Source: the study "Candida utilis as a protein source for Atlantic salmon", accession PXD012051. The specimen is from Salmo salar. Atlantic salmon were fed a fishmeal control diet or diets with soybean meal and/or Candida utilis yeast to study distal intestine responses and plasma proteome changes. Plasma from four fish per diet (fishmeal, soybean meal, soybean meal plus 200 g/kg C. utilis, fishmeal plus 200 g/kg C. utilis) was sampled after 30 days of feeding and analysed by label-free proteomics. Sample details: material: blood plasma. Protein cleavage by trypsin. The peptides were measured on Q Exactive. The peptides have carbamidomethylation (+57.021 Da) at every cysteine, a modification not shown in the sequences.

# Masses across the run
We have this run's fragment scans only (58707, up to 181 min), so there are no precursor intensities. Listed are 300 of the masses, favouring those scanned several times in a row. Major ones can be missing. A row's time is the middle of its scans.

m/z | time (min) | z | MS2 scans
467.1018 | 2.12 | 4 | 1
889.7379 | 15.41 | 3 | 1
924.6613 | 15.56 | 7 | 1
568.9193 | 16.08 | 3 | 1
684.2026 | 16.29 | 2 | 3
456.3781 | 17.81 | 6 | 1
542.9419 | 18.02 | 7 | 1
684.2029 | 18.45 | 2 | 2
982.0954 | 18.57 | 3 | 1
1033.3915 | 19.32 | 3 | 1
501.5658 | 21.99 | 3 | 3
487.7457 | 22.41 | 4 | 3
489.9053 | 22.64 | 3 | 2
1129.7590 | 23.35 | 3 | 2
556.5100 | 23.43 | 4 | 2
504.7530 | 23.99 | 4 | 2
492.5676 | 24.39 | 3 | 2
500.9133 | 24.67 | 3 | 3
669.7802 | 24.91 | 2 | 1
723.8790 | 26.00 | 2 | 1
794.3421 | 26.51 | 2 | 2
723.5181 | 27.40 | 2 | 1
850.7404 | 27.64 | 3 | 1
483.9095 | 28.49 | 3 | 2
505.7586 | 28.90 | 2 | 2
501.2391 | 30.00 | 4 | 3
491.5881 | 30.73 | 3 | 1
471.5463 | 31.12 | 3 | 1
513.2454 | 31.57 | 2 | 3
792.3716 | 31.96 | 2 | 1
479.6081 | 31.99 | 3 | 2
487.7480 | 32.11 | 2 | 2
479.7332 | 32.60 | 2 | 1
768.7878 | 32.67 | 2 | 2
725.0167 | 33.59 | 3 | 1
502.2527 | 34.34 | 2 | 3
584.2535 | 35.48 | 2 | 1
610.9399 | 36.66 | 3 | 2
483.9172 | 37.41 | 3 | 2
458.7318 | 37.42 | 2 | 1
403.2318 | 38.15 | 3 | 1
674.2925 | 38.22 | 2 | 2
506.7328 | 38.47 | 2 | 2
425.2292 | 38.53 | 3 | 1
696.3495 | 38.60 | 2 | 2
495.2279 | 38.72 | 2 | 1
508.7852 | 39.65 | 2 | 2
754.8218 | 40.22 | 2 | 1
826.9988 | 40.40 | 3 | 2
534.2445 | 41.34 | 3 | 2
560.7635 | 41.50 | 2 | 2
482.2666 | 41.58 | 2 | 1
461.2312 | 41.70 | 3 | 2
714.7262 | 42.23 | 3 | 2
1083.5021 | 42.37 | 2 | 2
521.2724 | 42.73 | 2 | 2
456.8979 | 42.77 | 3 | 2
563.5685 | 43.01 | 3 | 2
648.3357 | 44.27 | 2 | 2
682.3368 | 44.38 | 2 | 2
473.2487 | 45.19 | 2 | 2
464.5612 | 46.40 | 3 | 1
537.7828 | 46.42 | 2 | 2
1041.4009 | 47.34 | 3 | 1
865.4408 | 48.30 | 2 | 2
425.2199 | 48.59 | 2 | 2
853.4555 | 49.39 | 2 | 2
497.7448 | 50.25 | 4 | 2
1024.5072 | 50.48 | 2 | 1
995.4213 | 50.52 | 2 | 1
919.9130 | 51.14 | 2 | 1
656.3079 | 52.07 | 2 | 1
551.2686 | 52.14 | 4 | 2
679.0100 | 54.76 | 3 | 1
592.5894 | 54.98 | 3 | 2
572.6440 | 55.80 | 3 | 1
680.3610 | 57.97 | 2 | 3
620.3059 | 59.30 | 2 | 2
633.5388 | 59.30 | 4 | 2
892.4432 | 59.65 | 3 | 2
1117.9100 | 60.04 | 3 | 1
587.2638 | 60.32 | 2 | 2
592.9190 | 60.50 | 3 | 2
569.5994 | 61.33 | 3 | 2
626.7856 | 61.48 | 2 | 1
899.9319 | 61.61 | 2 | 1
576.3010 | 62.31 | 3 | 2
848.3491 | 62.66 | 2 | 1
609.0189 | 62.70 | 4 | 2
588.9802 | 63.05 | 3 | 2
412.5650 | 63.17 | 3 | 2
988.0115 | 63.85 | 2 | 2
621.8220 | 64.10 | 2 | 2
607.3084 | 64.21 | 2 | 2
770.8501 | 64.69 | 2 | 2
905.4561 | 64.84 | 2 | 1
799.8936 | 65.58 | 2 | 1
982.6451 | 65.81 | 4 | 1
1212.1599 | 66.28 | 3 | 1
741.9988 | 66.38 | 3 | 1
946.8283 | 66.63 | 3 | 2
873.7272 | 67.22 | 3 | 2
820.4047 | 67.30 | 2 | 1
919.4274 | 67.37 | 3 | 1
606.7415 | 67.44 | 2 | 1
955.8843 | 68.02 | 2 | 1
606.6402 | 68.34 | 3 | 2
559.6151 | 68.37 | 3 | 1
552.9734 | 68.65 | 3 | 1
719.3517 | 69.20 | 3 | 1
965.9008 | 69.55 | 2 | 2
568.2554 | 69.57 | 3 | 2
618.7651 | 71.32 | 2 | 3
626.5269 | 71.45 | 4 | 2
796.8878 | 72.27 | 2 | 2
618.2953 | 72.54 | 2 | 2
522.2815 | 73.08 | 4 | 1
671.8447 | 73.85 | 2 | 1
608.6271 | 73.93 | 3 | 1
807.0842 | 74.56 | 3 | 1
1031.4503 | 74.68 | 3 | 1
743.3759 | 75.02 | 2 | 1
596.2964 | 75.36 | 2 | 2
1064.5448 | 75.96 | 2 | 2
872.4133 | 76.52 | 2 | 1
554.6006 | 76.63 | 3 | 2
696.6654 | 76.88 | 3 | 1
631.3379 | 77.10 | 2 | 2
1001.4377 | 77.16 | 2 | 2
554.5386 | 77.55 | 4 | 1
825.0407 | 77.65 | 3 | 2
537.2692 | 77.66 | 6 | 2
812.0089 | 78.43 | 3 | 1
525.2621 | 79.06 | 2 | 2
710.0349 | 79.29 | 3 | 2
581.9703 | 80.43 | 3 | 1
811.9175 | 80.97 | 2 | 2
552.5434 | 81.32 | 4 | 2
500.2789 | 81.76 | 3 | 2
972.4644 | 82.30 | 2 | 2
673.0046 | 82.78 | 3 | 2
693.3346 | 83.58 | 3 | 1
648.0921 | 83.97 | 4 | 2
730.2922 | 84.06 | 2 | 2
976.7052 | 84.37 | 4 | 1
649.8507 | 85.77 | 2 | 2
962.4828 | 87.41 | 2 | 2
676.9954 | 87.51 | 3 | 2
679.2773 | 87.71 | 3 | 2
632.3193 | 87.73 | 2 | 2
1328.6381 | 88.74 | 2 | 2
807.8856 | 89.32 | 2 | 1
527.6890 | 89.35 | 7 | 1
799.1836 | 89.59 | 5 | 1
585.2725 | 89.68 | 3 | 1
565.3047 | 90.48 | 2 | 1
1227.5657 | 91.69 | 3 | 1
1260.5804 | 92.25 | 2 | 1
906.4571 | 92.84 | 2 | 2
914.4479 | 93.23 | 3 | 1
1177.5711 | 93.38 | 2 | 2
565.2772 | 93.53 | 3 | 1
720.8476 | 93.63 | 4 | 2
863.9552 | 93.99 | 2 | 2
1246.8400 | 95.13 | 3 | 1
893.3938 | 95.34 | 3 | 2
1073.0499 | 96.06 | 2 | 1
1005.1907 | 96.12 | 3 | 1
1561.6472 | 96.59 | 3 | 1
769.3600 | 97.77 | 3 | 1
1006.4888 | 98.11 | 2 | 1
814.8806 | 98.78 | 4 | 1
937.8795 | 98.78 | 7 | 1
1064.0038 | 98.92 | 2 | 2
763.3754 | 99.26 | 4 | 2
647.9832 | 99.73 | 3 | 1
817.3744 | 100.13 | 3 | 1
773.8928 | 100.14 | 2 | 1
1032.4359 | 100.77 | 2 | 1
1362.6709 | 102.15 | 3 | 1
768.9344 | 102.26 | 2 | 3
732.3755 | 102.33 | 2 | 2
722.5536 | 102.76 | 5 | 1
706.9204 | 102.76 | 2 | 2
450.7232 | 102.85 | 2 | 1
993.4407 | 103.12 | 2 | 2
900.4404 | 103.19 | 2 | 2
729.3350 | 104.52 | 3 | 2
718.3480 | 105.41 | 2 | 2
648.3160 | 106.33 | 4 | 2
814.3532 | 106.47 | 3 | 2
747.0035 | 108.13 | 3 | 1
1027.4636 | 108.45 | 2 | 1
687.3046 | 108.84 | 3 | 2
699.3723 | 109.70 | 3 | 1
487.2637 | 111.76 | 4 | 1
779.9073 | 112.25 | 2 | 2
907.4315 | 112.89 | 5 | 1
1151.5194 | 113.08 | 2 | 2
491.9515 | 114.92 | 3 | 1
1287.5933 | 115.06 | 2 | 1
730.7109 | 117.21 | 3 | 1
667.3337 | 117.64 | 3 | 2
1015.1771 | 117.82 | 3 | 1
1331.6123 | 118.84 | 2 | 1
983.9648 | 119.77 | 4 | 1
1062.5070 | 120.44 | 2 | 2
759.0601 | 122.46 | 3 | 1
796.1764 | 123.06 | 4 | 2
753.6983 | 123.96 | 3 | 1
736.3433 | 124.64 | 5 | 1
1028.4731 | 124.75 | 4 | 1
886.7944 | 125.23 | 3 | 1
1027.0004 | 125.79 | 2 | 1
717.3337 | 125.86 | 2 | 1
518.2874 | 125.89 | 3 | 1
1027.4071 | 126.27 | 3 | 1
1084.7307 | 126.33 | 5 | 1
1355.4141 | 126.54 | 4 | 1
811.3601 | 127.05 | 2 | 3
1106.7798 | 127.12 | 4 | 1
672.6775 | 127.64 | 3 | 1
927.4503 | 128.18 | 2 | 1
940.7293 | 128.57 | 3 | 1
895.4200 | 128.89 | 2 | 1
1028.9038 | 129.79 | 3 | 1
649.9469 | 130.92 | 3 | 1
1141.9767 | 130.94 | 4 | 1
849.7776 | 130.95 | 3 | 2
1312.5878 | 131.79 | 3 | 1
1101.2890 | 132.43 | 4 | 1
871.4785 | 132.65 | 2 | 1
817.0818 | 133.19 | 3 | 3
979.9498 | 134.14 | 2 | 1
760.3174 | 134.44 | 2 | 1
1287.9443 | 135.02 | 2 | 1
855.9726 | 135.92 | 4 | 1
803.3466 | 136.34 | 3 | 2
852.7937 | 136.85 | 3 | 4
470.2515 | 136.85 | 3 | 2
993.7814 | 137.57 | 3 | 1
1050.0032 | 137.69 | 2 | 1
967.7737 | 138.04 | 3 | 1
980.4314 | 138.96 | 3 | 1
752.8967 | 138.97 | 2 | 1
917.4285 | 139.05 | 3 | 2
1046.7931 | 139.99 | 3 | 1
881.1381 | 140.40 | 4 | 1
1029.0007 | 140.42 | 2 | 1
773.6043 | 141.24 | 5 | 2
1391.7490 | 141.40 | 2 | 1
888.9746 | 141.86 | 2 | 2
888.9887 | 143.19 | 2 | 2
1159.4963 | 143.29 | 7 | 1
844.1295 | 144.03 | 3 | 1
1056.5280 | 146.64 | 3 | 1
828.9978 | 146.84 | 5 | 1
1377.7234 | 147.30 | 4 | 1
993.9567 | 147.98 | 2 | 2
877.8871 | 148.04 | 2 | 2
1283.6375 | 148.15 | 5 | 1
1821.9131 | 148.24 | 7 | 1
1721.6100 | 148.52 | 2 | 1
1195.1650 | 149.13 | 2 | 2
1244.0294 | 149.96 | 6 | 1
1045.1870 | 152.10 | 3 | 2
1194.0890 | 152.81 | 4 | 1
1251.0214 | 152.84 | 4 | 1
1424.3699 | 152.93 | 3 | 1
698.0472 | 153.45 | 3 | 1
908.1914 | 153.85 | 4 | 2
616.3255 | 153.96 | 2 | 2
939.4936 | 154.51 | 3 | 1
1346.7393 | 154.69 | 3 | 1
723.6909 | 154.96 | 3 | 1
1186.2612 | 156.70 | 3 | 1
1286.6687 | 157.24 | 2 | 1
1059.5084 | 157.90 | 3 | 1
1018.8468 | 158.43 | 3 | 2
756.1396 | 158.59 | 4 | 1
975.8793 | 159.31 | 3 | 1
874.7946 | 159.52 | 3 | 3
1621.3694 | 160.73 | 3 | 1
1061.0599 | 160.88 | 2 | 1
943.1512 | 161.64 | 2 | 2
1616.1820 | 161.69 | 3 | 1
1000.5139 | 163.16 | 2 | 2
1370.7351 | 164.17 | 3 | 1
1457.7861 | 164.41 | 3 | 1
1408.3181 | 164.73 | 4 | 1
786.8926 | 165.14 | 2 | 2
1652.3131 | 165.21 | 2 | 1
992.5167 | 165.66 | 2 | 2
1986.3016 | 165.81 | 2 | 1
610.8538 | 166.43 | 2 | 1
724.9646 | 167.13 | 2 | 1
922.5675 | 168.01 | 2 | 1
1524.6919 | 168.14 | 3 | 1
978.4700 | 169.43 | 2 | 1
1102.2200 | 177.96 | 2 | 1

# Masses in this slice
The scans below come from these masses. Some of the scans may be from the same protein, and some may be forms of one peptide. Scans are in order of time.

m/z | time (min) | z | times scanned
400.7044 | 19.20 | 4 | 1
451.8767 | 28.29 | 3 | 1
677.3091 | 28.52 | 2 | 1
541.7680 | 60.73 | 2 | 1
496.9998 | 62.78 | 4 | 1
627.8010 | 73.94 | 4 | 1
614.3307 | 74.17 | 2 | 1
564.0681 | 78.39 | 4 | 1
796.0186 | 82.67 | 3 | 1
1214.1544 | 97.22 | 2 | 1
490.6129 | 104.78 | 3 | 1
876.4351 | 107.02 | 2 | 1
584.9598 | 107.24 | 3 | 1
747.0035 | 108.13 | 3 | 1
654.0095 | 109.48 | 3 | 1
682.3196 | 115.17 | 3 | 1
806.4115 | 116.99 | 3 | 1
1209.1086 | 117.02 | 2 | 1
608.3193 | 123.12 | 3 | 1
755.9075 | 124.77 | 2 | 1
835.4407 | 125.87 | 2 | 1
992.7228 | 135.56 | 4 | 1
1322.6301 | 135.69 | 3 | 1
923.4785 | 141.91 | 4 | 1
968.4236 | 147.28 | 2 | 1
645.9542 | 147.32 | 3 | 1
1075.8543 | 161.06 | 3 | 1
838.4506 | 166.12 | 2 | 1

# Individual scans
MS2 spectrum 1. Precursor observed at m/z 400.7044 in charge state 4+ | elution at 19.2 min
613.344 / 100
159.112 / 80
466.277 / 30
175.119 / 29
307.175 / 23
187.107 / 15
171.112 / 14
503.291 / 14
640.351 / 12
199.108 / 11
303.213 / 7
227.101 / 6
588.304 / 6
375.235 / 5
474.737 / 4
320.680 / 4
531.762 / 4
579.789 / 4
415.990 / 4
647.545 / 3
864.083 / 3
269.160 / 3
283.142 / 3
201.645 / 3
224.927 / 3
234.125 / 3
Ions assigned:
175.119 y1+
375.235 y3+
503.291 y4+
640.351 y5+
320.680 y5++
474.737 y8++
531.762 y9++
588.304 y10++
199.108 b2+
579.789 y10-NH3++
171.112 a2+
Putative peptide: TPPEINNGHHQSLR - near certain
From: Uncharacterized protein (LOC106570873, A0ABM3CXL7)

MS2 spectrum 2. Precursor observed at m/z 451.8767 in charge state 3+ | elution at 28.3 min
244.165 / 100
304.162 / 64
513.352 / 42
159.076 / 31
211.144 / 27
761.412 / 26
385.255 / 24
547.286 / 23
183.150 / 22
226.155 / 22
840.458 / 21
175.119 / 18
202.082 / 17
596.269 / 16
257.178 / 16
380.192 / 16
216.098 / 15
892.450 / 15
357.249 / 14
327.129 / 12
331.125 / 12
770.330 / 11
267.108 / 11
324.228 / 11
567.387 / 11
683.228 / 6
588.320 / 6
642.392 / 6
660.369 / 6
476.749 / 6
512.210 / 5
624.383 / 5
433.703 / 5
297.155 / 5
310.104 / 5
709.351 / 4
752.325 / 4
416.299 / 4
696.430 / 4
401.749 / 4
Ions assigned:
175.119 y1+
304.162 y2+
547.286 y4+
660.369 y5+
761.412 y6+
892.450 y7+
331.125 internal-SNE
Putative peptide: MSNEMTIKDER - near certain
From: Uncharacterized protein (LOC106570873, A0ABM3CXL7)
Probably mixed in: LHESELEPIRK, charge 3, m/z 450.92; its peaks: b3+ 380.192, y3+ 416.299, y4+ 513.352, b5+ 596.269, y5+ 642.392, b6+ 709.351

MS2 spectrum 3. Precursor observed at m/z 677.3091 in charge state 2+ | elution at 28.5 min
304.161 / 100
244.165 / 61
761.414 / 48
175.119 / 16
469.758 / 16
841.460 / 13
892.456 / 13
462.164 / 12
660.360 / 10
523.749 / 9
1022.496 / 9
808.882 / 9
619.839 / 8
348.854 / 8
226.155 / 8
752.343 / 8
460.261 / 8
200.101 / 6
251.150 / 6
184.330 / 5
Same neutral mass as scan 2, at another charge and at about the same time. Shared peaks include that scan's y1+, y2+, y5+, y6+ and y7+.
Ions assigned:
175.119 y1+
304.161 y2+
660.360 y5+
761.414 y6+
892.456 y7+
462.164 b4+
Putative peptide: MSNEMTIKDER - near certain
From: Uncharacterized protein (LOC106570873, A0ABM3CXL7)

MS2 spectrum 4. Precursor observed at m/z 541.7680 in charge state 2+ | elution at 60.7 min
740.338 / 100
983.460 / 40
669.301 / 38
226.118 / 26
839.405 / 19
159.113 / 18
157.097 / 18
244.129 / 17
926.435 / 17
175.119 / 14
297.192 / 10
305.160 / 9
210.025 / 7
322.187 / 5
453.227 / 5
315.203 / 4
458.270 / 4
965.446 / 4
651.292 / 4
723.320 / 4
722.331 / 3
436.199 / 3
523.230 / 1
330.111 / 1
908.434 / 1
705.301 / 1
Ions assigned:
175.119 y1+
322.187 y2+
453.227 y3+
669.301 y5+
740.338 y6+
839.405 y7+
926.435 y8+
983.460 y9+
157.097 b2+
244.129 b3+
305.160 y2-NH3+
436.199 y3-NH3+
523.230 y4-NH3+
651.292 y5-H2O+
722.331 y6-H2O+
965.446 y9-H2O+
226.118 b3-H2O+
Putative peptide: VGSVAESMFR - near certain
From: Uncharacterized protein (LOC106570873, A0ABM3CXL7)

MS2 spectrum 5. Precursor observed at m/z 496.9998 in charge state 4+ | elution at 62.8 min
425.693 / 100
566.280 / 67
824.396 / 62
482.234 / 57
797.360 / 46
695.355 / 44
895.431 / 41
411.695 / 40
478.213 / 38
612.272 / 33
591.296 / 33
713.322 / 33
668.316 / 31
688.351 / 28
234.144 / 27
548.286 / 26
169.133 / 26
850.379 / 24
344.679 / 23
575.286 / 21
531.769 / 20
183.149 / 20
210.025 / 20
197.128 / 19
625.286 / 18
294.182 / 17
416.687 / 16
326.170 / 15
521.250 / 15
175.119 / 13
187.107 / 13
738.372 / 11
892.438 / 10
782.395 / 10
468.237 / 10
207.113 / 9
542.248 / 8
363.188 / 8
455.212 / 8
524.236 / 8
Ions assigned:
234.144 y2+
363.188 y3+
478.213 y4+
591.296 y5+
688.351 y6+
344.679 y6++
612.272 b5+
713.322 b6+
850.379 b7+
425.693 b7++
482.234 b8++
531.769 b9++
575.286 b10++
416.687 b7-H2O++
566.280 b10-H2O++
187.107 internal-VS
326.170 internal-PLD
455.212 internal-PLDE
542.248 internal-PLDES
Putative peptide: RNPEDTHLVSFPLDESK picked at isotope +1 - near certain
From: Uncharacterized protein (LOC106570873, A0ABM3CXL7)

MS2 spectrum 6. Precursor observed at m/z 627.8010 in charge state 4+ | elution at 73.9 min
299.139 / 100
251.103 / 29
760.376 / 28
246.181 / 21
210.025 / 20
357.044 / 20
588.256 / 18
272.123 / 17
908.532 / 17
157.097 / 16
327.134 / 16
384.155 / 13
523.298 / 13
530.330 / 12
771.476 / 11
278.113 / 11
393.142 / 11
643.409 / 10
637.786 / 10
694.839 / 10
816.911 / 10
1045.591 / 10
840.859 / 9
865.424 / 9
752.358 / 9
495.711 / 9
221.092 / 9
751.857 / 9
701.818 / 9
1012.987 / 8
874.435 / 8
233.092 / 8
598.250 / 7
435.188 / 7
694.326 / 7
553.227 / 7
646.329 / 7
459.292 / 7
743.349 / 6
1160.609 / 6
Ions assigned:
246.181 y2+
459.292 y4+
530.330 y5+
643.409 y6+
771.476 y7+
908.532 y8+
1045.591 y9+
523.298 y9++
1160.609 y10+
646.329 y11++
760.376 y13++
816.911 y14++
1012.987 y17++
327.134 b2+
384.155 b3+
598.250 b5+
694.839 y12-NH3++
751.857 y13-NH3++
865.424 y15-NH3++
299.139 a2+
157.097 internal-GV
221.092 internal-YG
272.123 internal-GVD
278.113 internal-YN
393.142 internal-DYN
435.188 internal-YGVD
752.358 y13-NH3++ 13C
Putative peptide: YYGVDYNINNMDHHQLANVVK picked at isotope +1 - near certain
From: Uncharacterized protein (LOC106570873, A0ABM3CXL7)

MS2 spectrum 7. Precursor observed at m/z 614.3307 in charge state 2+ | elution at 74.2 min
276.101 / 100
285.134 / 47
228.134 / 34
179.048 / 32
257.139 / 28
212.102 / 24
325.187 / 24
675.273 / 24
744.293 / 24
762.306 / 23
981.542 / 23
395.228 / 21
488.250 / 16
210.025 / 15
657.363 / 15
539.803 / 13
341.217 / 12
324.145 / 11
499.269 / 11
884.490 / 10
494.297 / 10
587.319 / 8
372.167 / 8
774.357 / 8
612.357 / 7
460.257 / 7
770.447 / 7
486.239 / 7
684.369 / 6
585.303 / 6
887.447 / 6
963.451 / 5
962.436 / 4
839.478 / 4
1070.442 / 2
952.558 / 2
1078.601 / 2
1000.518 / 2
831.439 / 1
Ions assigned:
179.048 y1+
276.101 y2+
486.239 y4+
774.357 y6+
887.447 y7+
228.134 b3+
341.217 b4+
839.478 b8+
952.558 b9+
499.269 internal-LCKP
Putative peptide: GGILLCKPIPC - near certain
From: Uncharacterized protein (LOC106570873, A0ABM3CXL7)

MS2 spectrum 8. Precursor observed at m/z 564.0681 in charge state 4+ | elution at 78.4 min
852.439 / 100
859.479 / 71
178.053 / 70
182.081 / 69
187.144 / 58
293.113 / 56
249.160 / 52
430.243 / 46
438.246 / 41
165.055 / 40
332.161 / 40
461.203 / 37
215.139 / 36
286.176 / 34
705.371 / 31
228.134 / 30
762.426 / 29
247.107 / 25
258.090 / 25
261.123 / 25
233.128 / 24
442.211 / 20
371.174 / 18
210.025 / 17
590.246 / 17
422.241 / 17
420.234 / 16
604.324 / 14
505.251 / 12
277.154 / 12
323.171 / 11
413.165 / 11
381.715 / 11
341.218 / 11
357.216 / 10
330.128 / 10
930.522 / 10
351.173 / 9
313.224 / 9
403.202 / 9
Ions assigned:
438.246 y4+
762.426 y7+
381.715 y7++
859.479 y8+
430.243 y8++
930.522 y9+
228.134 b3+
341.218 b4+
420.234 y4-H2O+
313.224 a4+
323.171 internal-PPQ
371.174 internal-IPC
422.241 internal-PPQV
442.211 internal-PCLA
Putative peptide: GGILLCKPIPCLAPPQVPHGK picked at isotope +1 - very likely
From: Uncharacterized protein (LOC106570873, A0ABM3CXL7)

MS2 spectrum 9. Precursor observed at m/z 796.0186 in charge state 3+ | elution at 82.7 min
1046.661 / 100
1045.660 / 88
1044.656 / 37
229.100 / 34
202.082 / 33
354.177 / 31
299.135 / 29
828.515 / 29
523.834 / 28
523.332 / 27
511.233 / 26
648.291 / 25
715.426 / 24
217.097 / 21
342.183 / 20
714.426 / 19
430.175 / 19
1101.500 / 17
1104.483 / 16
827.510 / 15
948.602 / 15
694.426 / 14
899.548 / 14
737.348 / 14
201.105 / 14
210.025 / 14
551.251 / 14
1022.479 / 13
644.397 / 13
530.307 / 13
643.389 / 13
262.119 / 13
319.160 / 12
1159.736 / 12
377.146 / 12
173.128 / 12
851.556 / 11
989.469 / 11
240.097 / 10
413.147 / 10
Ions assigned:
511.233 y4+
648.291 y5+
989.469 y8+
1104.483 y9+
262.119 b2+
377.146 b3+
Putative peptide: FNDQNSFGEQLDNNLHGCFK picked at isotope +2 - very likely
From: Uncharacterized protein (LOC106570873, A0ABM3CXL7)

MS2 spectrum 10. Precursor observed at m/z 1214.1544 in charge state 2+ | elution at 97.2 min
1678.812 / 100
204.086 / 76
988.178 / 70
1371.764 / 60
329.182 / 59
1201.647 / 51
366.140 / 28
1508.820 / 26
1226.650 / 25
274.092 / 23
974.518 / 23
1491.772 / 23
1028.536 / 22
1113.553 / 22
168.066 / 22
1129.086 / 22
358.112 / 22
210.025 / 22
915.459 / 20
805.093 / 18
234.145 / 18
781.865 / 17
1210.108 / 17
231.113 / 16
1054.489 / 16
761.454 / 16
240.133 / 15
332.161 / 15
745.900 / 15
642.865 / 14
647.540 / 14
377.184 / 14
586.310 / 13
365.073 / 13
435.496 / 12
Ions assigned:
234.145 y2+
974.518 y9+
1201.647 y12+
1371.764 y14+
1508.820 y15+
377.184 b4+
1113.553 b11+
1226.650 b12+
586.310 y5-NH3+
1491.772 y15-NH3+
745.900 y15-H2O++
329.182 internal-QSL
Putative peptide: GAFTLTQSLHGLGGLTGVNQQISK - very likely
From: Uncharacterized protein (LOC106570873, A0ABM3CXL7)

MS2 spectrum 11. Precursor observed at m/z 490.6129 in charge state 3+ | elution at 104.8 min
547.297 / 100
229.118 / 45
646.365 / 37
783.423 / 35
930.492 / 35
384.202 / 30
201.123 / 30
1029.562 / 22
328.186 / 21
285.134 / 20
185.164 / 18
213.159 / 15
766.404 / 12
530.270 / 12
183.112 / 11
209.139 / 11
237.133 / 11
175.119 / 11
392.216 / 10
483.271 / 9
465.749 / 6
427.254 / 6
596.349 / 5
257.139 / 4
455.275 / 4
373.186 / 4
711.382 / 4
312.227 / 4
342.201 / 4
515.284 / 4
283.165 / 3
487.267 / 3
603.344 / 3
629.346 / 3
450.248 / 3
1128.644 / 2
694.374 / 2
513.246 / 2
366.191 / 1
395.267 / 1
Ions assigned:
175.119 y1+
450.248 y3+
547.297 y4+
646.365 y5+
783.423 y6+
392.216 y6++
930.492 y7+
465.749 y7++
1029.562 y8+
515.284 y8++
229.118 b2+
342.201 b3+
530.270 y4-NH3+
766.404 y6-NH3+
201.123 a2+
185.164 internal-LV-CO
209.139 internal-HV-CO
213.159 internal-LV
237.133 internal-HV
257.139 internal-FH-CO
285.134 internal-FH
312.227 internal-LVV
328.186 internal-DLV
373.186 internal-PFQ
384.202 internal-VFH
427.254 internal-DLVV
483.271 internal-VVFH
Putative peptide: IDLVVFHVPFQR - near certain
From: Uncharacterized protein (LOC106570873, A0ABM3CXL7)

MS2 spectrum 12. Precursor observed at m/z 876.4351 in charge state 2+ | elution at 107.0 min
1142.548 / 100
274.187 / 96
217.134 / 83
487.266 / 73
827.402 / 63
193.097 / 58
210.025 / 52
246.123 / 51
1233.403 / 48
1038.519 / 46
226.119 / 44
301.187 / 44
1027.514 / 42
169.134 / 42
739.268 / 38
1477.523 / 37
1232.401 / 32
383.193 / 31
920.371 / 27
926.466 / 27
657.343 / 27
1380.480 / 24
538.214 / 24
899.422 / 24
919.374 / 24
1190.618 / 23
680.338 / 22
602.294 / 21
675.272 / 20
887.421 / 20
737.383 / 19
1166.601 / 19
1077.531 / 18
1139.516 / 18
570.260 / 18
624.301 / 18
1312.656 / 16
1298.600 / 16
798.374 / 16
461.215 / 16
Ions assigned:
274.187 y2+
680.338 y6+
827.402 y7+
926.466 y8+
1027.514 y9+
1142.548 y10+
1312.656 y12+
383.193 internal-PGID
Putative peptide: IDGGPGIDTVFFSGDVR - very likely
From: Uncharacterized protein (LOC106570873, A0ABM3CXL7)

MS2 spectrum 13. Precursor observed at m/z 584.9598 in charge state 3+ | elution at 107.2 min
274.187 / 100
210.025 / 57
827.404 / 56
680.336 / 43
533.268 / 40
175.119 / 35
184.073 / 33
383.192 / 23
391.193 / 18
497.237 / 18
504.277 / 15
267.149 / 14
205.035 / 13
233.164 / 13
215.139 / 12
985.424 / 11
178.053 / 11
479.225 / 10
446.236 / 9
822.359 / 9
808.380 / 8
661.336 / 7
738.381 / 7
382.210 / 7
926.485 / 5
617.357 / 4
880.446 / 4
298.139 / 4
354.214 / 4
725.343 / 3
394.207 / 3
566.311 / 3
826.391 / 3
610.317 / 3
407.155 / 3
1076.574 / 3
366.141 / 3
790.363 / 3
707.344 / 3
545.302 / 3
Ions assigned:
175.119 y1+
274.187 y2+
446.236 y4+
533.268 y5+
680.336 y6+
827.404 y7+
497.237 b6+
610.317 b7+
725.343 b8+
826.391 b9+
479.225 b6-H2O+
707.344 b8-H2O+
808.380 b9-H2O+
383.192 internal-PGID
407.155 internal-FSGD
Putative peptide: IDGGPGIDTVFFSGDVR picked at isotope +1 - near certain
From: Uncharacterized protein (LOC106570873, A0ABM3CXL7)

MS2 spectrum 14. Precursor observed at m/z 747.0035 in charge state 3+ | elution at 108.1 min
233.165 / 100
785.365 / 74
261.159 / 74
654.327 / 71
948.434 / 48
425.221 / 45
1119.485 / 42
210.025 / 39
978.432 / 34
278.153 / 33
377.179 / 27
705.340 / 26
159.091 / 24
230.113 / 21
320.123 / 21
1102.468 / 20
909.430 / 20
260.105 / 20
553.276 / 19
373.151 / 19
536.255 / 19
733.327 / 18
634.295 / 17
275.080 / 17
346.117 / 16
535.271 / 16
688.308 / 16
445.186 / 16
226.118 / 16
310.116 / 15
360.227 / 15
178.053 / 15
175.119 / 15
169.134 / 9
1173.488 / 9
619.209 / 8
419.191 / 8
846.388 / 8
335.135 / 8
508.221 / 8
Ions assigned:
278.153 y2+
425.221 y3+
553.276 y4+
654.327 y5+
785.365 y6+
948.434 y7+
1119.485 y9+
261.159 b2+
360.227 b3+
634.295 b5+
705.340 b6+
978.432 b9+
535.271 y4-H2O+
536.255 y4-NH3+
1102.468 y9-NH3+
688.308 b6-NH3+
846.388 b8-NH3+
233.165 a2+
230.113 internal-TQ
260.105 internal-VC
275.080 internal-CN
335.135 internal-GNY
346.117 internal-CNA
377.179 internal-TQF
445.186 internal-VCNA
508.221 internal-MTQF
Putative peptide: FIVCNAGTDAAGNYMTQFMK - near certain
From: Uncharacterized protein (LOC106570873, A0ABM3CXL7)

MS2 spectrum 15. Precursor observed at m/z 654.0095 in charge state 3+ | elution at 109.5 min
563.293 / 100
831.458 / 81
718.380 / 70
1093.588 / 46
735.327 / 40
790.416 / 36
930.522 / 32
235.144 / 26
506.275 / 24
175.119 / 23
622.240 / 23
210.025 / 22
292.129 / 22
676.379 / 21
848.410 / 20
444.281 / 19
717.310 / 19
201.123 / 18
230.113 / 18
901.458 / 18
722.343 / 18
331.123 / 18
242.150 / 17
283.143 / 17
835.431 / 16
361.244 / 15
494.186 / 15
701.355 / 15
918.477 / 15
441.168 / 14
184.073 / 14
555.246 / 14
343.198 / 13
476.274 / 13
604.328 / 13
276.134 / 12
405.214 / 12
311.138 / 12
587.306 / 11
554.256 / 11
Ions assigned:
175.119 y1+
506.275 y4+
563.293 y5+
676.379 y6+
790.416 y7+
918.477 y8+
242.150 b2+
343.198 b3+
901.458 y8-NH3+
Putative peptide: IQTQIFYFQNIGPYAR picked at isotope +1 - near certain
From: Uncharacterized protein (LOC106570873, A0ABM3CXL7)

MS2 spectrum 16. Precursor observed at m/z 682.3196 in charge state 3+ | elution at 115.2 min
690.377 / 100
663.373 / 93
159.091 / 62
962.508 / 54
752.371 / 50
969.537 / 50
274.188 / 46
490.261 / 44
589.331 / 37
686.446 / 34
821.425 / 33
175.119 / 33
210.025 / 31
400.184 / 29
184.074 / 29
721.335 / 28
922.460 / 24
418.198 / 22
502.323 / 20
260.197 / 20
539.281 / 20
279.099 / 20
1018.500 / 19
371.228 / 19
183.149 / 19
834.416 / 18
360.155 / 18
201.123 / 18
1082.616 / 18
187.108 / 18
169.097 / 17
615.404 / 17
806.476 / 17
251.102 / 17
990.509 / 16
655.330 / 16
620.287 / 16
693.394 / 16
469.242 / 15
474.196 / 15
Ions assigned:
175.119 y1+
274.188 y2+
490.261 y4+
589.331 y5+
690.377 y6+
821.425 y7+
922.460 y8+
474.196 b4+
1018.500 y9-H2O+
360.155 internal-PDF
159.091 immonium W
Putative peptide: NPDFVSYWNTMTVSEVR - near certain
From: Uncharacterized protein (LOC106570873, A0ABM3CXL7)

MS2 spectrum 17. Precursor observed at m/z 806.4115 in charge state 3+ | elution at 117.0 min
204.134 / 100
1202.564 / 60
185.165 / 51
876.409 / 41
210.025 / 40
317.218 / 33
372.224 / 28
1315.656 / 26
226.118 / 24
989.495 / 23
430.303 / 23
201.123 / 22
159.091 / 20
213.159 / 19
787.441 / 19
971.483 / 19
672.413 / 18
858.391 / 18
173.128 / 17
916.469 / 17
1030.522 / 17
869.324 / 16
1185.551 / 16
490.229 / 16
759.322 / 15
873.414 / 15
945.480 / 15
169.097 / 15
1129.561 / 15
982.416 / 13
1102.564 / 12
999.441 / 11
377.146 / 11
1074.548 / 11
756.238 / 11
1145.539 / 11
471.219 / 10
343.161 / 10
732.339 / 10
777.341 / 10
Ions assigned:
204.134 y2+
317.218 y3+
430.303 y4+
672.413 y6+
787.441 y7+
916.469 y8+
1030.522 y9+
1145.539 y10+
1202.564 y11+
1315.656 y12+
1074.548 y19++
213.159 b2+
876.409 b8+
989.495 b9+
1102.564 b10+
1185.551 y11-NH3+
858.391 b8-H2O+
971.483 b9-H2O+
185.165 a2+
343.161 internal-NDL
377.146 internal-FND
471.219 internal-DNQL
490.229 internal-FNDL
Putative peptide: VIGTEFNDLLIGDNEDNQLIGK - near certain
From: Uncharacterized protein (LOC106570873, A0ABM3CXL7)

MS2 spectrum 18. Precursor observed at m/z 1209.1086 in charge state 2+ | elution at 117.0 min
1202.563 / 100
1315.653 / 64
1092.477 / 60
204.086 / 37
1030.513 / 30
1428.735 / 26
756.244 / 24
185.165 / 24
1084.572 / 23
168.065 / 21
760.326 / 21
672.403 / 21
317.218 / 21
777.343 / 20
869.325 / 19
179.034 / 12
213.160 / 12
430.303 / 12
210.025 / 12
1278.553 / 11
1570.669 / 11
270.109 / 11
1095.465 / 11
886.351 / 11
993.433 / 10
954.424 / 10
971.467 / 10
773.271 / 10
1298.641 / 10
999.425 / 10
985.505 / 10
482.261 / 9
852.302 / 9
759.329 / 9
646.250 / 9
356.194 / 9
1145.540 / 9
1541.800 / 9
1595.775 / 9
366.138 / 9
The same neutral mass as scan 17, in a different charge state and at about the same time. Recurring here: that scan's b2+, y3+, y4+, y6+, y9+, y10+, y11+ and y12+.
Ions assigned:
317.218 y3+
430.303 y4+
672.403 y6+
1030.513 y9+
1145.540 y10+
1202.563 y11+
1315.653 y12+
1428.735 y13+
213.160 b2+
482.261 b5-H2O+
1084.572 b10-H2O+
185.165 a2+
356.194 internal-NQL
Putative peptide: VIGTEFNDLLIGDNEDNQLIGK - very likely
From: Uncharacterized protein (LOC106570873, A0ABM3CXL7)

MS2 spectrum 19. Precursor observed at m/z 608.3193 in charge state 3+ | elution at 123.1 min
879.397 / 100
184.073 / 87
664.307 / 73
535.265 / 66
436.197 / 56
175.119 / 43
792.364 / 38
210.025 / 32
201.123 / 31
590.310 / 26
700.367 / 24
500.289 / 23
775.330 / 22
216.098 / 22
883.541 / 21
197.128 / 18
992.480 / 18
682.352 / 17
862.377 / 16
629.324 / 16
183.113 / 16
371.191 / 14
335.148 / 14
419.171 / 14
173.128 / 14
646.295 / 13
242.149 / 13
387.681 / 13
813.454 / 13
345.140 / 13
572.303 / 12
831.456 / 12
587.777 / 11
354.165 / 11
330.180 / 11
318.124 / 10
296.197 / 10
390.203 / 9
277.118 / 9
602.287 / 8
Ions assigned:
175.119 y1+
335.148 y2+
436.197 y3+
535.265 y4+
664.307 y5+
792.364 y6+
879.397 y7+
992.480 y8+
242.149 b2+
371.191 b3+
831.456 b7+
318.124 y2-NH3+
419.171 y3-NH3+
646.295 y5-H2O+
387.681 y6-H2O++
862.377 y7-NH3+
354.165 b3-NH3+
700.367 b6-H2O+
813.454 b7-H2O+
173.128 internal-VT-CO
183.113 internal-VT-H2O
201.123 internal-VT
216.098 internal-SQ
277.118 internal-EF
345.140 internal-SQE
390.203 internal-LEF
Putative peptide: QLEFVTLISQEVTCR - near certain
From: Uncharacterized protein (LOC106570873, A0ABM3CXL7)

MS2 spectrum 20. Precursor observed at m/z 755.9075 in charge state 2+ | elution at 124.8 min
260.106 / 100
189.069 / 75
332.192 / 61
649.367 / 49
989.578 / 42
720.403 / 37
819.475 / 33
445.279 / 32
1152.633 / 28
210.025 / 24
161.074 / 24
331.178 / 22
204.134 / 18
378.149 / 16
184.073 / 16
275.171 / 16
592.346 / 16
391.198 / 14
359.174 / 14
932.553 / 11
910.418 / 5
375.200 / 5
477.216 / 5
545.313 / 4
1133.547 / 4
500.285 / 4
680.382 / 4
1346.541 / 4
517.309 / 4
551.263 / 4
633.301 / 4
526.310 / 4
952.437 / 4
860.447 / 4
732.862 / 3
Ions assigned:
204.134 y2+
275.171 y3+
332.192 y4+
445.279 y5+
592.346 y6+
649.367 y7+
720.403 y8+
819.475 y9+
932.553 y10+
989.578 y11+
1152.633 y12+
189.069 b2+
260.106 b3+
359.174 b4+
161.074 a2+
331.178 a4+
375.200 internal-VAGF
391.198 internal-AVYG
Putative peptide: GMAVYGIVAGFIGAGK - near certain
From: Uncharacterized protein (LOC106570873, A0ABM3CXL7)

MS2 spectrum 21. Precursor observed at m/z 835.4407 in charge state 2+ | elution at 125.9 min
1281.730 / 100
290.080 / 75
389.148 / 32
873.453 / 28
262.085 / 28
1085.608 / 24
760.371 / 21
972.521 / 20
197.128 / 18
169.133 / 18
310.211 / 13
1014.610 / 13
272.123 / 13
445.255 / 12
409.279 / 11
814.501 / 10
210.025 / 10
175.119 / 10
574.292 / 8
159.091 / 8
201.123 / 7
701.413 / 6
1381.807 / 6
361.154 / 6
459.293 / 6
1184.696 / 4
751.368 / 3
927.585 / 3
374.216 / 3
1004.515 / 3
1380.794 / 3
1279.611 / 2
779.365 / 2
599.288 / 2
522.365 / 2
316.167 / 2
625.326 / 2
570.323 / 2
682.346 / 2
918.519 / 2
Ions assigned:
175.119 y1+
374.216 y3+
445.255 y4+
574.292 y5+
760.371 y6+
873.453 y7+
972.521 y8+
1085.608 y9+
1281.730 y11+
1380.794 y12+
290.080 b2+
389.148 b3+
262.085 a2+
361.154 a3+
169.133 internal-VP-CO
197.128 internal-VP
272.123 internal-EAA
310.211 internal-PVL
409.279 internal-VPVL
522.365 internal-PVLVL
159.091 immonium W
Putative peptide: CEVPVLVLWEAAQR - near certain
From: Uncharacterized protein (LOC106570873, A0ABM3CXL7)

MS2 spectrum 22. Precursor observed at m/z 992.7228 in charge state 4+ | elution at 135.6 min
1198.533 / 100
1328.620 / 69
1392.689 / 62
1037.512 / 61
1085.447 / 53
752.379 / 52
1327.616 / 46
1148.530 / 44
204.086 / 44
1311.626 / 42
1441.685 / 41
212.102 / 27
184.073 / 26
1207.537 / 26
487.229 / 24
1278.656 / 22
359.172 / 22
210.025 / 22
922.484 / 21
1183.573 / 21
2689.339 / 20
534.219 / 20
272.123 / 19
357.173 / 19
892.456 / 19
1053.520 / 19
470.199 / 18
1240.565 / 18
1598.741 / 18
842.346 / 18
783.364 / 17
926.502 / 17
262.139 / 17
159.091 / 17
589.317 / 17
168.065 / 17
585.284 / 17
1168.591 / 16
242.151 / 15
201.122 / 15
Ions assigned:
262.139 y2+
589.317 y5+
752.379 y6+
922.484 y8+
1037.512 y9+
1278.656 y11+
1392.689 y12+
842.346 b8+
1085.447 b10+
1198.533 b11+
1311.626 b12+
1148.530 y10-NH3+
534.219 b10-H2O++
1598.741 b29-H2O++
212.102 internal-PN
242.151 internal-QL
357.173 internal-IQD
359.172 internal-PNF
487.229 internal-PNFQ
159.091 immonium W
Putative peptide: TITCHGGDWGLITSSCEPNFQLVNIQDGLYDLVDK picked at isotope +2 - toss-up / TITCHGGDWGLITSSCEPN(+0.98)FQLVNIQDGLYDLVDK picked at isotope +1 - long shot / TITCHGGDWGLITSSCEPNFQ(+0.98)LVNIQDGLYDLVDK picked at isotope +1 - long shot
From: Uncharacterized protein (LOC106570873, A0ABM3CXL7)

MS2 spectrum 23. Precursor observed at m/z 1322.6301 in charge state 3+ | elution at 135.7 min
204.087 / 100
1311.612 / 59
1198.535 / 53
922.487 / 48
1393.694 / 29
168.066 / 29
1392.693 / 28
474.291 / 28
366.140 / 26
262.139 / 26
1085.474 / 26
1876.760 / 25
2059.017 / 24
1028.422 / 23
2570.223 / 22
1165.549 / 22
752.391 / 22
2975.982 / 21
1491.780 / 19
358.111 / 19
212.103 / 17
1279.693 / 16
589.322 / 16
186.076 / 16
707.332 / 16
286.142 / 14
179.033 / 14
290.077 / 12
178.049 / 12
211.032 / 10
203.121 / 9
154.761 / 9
Ions assigned:
262.139 y2+
474.291 y4+
589.322 y5+
752.391 y6+
922.487 y8+
1392.693 y12+
1491.780 y13+
1028.422 b9+
1198.535 b11+
1311.612 b12+
1393.694 y12+ 13C
Putative peptide: TITCHGGDWGLITSSCEPNFQLVNIQDGLYDLVDK - very likely
From: Uncharacterized protein (LOC106570873, A0ABM3CXL7)

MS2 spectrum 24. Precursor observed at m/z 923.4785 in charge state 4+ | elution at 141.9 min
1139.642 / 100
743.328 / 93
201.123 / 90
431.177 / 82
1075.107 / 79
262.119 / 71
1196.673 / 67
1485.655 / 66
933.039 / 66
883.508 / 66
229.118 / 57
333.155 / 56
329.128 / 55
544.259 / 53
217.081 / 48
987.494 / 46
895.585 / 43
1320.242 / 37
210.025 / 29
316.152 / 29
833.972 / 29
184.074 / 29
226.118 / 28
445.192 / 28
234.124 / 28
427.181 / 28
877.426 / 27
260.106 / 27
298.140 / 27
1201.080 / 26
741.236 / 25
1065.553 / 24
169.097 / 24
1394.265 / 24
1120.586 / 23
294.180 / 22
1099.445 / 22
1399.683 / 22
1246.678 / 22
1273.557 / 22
Ions assigned:
895.585 y8+
833.972 y14++
883.508 y15++
933.039 y16++
1075.107 y19++
1139.642 y20++
1320.242 y23++
262.119 b2+
333.155 b3+
234.124 a2+
Putative peptide: NFAPQDACFFTLEGNLVVSLHYRDPLLNLIGR picked at isotope +1 - very likely
From: Uncharacterized protein (LOC106570873, A0ABM3CXL7)

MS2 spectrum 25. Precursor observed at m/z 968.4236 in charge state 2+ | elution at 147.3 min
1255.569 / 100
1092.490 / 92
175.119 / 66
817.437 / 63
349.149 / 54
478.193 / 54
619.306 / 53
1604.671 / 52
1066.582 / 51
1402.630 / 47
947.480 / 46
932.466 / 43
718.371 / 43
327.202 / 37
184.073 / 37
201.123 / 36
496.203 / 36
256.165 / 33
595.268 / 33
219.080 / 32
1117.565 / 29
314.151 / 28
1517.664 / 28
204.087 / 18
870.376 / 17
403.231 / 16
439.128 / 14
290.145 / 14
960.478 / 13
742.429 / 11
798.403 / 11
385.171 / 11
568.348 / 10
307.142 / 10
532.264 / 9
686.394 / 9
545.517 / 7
Ions assigned:
175.119 y1+
290.145 y2+
403.231 y3+
532.264 y4+
619.306 y5+
718.371 y6+
817.437 y7+
932.466 y8+
1092.490 y9+
1255.569 y10+
1402.630 y11+
1517.664 y12+
1604.671 y13+
219.080 b2+
314.151 b3-H2O+
201.123 internal-SI
439.128 internal-YCD
Putative peptide: MSISDFYCDVVSELDR - near certain
From: Uncharacterized protein (LOC106570873, A0ABM3CXL7)

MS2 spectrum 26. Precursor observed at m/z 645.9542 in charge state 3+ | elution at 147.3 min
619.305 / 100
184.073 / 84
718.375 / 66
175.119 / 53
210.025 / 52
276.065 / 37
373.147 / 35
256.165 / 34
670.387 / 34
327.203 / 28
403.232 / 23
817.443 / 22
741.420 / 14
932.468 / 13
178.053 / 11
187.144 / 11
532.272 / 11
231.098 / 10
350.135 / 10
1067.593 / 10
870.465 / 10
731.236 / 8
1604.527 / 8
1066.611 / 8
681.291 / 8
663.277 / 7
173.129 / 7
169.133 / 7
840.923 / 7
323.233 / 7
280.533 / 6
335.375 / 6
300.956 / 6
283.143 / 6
Same neutral mass as scan 25, at another charge and at about the same time. The peaks in common include scan 25's y1+, y3+, y4+, y5+, y6+, y7+ and y8+.
Ions assigned:
175.119 y1+
403.232 y3+
532.272 y4+
619.305 y5+
718.375 y6+
817.443 y7+
932.468 y8+
681.291 b6+
663.277 b6-H2O+
350.135 internal-SDF
Putative peptide: MSISDFYCDVVSELDR - near certain
From: Uncharacterized protein (LOC106570873, A0ABM3CXL7)

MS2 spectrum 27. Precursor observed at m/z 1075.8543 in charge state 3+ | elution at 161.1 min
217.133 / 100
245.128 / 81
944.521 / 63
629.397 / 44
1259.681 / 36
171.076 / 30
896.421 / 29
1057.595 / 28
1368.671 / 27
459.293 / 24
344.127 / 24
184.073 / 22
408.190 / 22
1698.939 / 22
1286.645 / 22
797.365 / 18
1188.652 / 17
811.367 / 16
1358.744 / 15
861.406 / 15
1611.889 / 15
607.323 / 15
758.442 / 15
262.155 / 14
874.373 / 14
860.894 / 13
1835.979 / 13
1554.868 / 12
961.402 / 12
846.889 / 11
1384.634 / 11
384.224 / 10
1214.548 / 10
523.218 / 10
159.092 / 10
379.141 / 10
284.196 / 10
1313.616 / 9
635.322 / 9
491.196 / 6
Ions assigned:
459.293 y4+
629.397 y6+
758.442 y7+
944.521 y8+
1057.595 y9+
1188.652 y10+
1259.681 y11+
1358.744 y12+
1554.868 y14+
1611.889 y15+
1698.939 y16+
1835.979 y17+
1286.645 y24++
344.127 b3+
491.196 b4+
217.133 internal-PF-CO
245.128 internal-PF
379.141 internal-CAF
384.224 internal-GLNV
408.190 internal-PFY
635.322 internal-PFYGGL
159.092 immonium W
Putative peptide: DMPFYGGLCAFMHSGPVVAMIWEGLNVVK - near certain
From: Nucleoside diphosphate kinase (NDKA, B5XCJ8)

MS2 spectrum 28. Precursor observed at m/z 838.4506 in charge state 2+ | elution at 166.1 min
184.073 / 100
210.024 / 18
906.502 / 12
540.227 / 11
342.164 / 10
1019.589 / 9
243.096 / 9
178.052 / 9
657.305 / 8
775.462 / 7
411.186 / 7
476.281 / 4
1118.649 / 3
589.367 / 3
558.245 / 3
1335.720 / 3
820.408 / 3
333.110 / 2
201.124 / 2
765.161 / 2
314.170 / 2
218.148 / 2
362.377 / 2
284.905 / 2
Ions assigned:
476.281 y4+
589.367 y5+
775.462 y7+
906.502 y8+
1019.589 y9+
1118.649 y10+
243.096 b2+
342.164 b3+
657.305 b6+
411.186 b4-H2O+
540.227 b5-H2O+
314.170 a3+
Putative peptide: (+42.01)-AEVSEVLMSVLSTIR - near certain
From: Ubiquitin carboxyl-terminal hydrolase (LOC106583425, A0A1S3P624)

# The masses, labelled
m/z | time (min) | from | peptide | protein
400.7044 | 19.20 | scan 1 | TPPEINNGHHQSLR | Uncharacterized protein (A0ABM3CXL7)
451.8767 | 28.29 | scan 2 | MSNEMTIKDER | Uncharacterized protein (A0ABM3CXL7)
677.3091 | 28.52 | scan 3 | MSNEMTIKDER | Uncharacterized protein (A0ABM3CXL7)
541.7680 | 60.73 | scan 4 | VGSVAESMFR | Uncharacterized protein (A0ABM3CXL7)
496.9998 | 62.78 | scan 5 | RNPEDTHLVSFPLDESK picked at isotope +1 | Uncharacterized protein (A0ABM3CXL7)
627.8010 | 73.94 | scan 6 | YYGVDYNINNMDHHQLANVVK picked at isotope +1 | Uncharacterized protein (A0ABM3CXL7)
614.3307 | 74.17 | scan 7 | GGILLCKPIPC | Uncharacterized protein (A0ABM3CXL7)
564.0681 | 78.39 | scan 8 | GGILLCKPIPCLAPPQVPHGK picked at isotope +1 | Uncharacterized protein (A0ABM3CXL7)
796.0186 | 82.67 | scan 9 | FNDQNSFGEQLDNNLHGCFK picked at isotope +2 | Uncharacterized protein (A0ABM3CXL7)
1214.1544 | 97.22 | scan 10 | GAFTLTQSLHGLGGLTGVNQQISK | Uncharacterized protein (A0ABM3CXL7)
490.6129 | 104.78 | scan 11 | IDLVVFHVPFQR | Uncharacterized protein (A0ABM3CXL7)
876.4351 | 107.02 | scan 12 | IDGGPGIDTVFFSGDVR | Uncharacterized protein (A0ABM3CXL7)
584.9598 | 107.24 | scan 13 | IDGGPGIDTVFFSGDVR picked at isotope +1 | Uncharacterized protein (A0ABM3CXL7)
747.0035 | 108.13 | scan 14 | FIVCNAGTDAAGNYMTQFMK | Uncharacterized protein (A0ABM3CXL7)
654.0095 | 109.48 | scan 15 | IQTQIFYFQNIGPYAR picked at isotope +1 | Uncharacterized protein (A0ABM3CXL7)
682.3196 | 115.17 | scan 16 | NPDFVSYWNTMTVSEVR | Uncharacterized protein (A0ABM3CXL7)
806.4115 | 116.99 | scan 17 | VIGTEFNDLLIGDNEDNQLIGK | Uncharacterized protein (A0ABM3CXL7)
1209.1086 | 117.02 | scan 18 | VIGTEFNDLLIGDNEDNQLIGK | Uncharacterized protein (A0ABM3CXL7)
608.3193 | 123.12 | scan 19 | QLEFVTLISQEVTCR | Uncharacterized protein (A0ABM3CXL7)
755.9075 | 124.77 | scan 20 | GMAVYGIVAGFIGAGK | Uncharacterized protein (A0ABM3CXL7)
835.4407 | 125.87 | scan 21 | CEVPVLVLWEAAQR | Uncharacterized protein (A0ABM3CXL7)
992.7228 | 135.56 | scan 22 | TITCHGGDWGLITSSCEPNFQLVNIQDGLYDLVDK picked at isotope +2 (uncertain) | Uncharacterized protein (A0ABM3CXL7)
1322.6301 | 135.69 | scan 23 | TITCHGGDWGLITSSCEPNFQLVNIQDGLYDLVDK | Uncharacterized protein (A0ABM3CXL7)
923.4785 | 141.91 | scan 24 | NFAPQDACFFTLEGNLVVSLHYRDPLLNLIGR picked at isotope +1 | Uncharacterized protein (A0ABM3CXL7)
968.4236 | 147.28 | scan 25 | MSISDFYCDVVSELDR | Uncharacterized protein (A0ABM3CXL7)
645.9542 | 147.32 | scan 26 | MSISDFYCDVVSELDR | Uncharacterized protein (A0ABM3CXL7)
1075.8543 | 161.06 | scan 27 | DMPFYGGLCAFMHSGPVVAMIWEGLNVVK | NDKA
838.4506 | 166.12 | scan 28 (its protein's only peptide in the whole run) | (+42.01)-AEVSEVLMSVLSTIR | Ubiquitin carboxyl-terminal hydrolase (A0A1S3P624) (rests on one peptide)

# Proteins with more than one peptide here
- Scans 1, 2, 3, 4, 5, 6, 7, 8, 9, 10, 11, 12, 13, 14, 15, 16, 17, 18, 19, 20, 21, 22, 23, 24, 25 and 26: 21 peptides of Uncharacterized protein (LOC106570873, A0ABM3CXL7). These scans cover residues 132-152, 167-186, 248-258, 296-315, 351-367, 399-414, 424-447, 567-582, 1003-1014, 1504-1520, 1550-1571, 1622-1653, 1728-1737, 1780-1793, 1992-2005, 2043-2063, 2096-2146, 2153-2167 and 2347-2363 of its 2626 residues.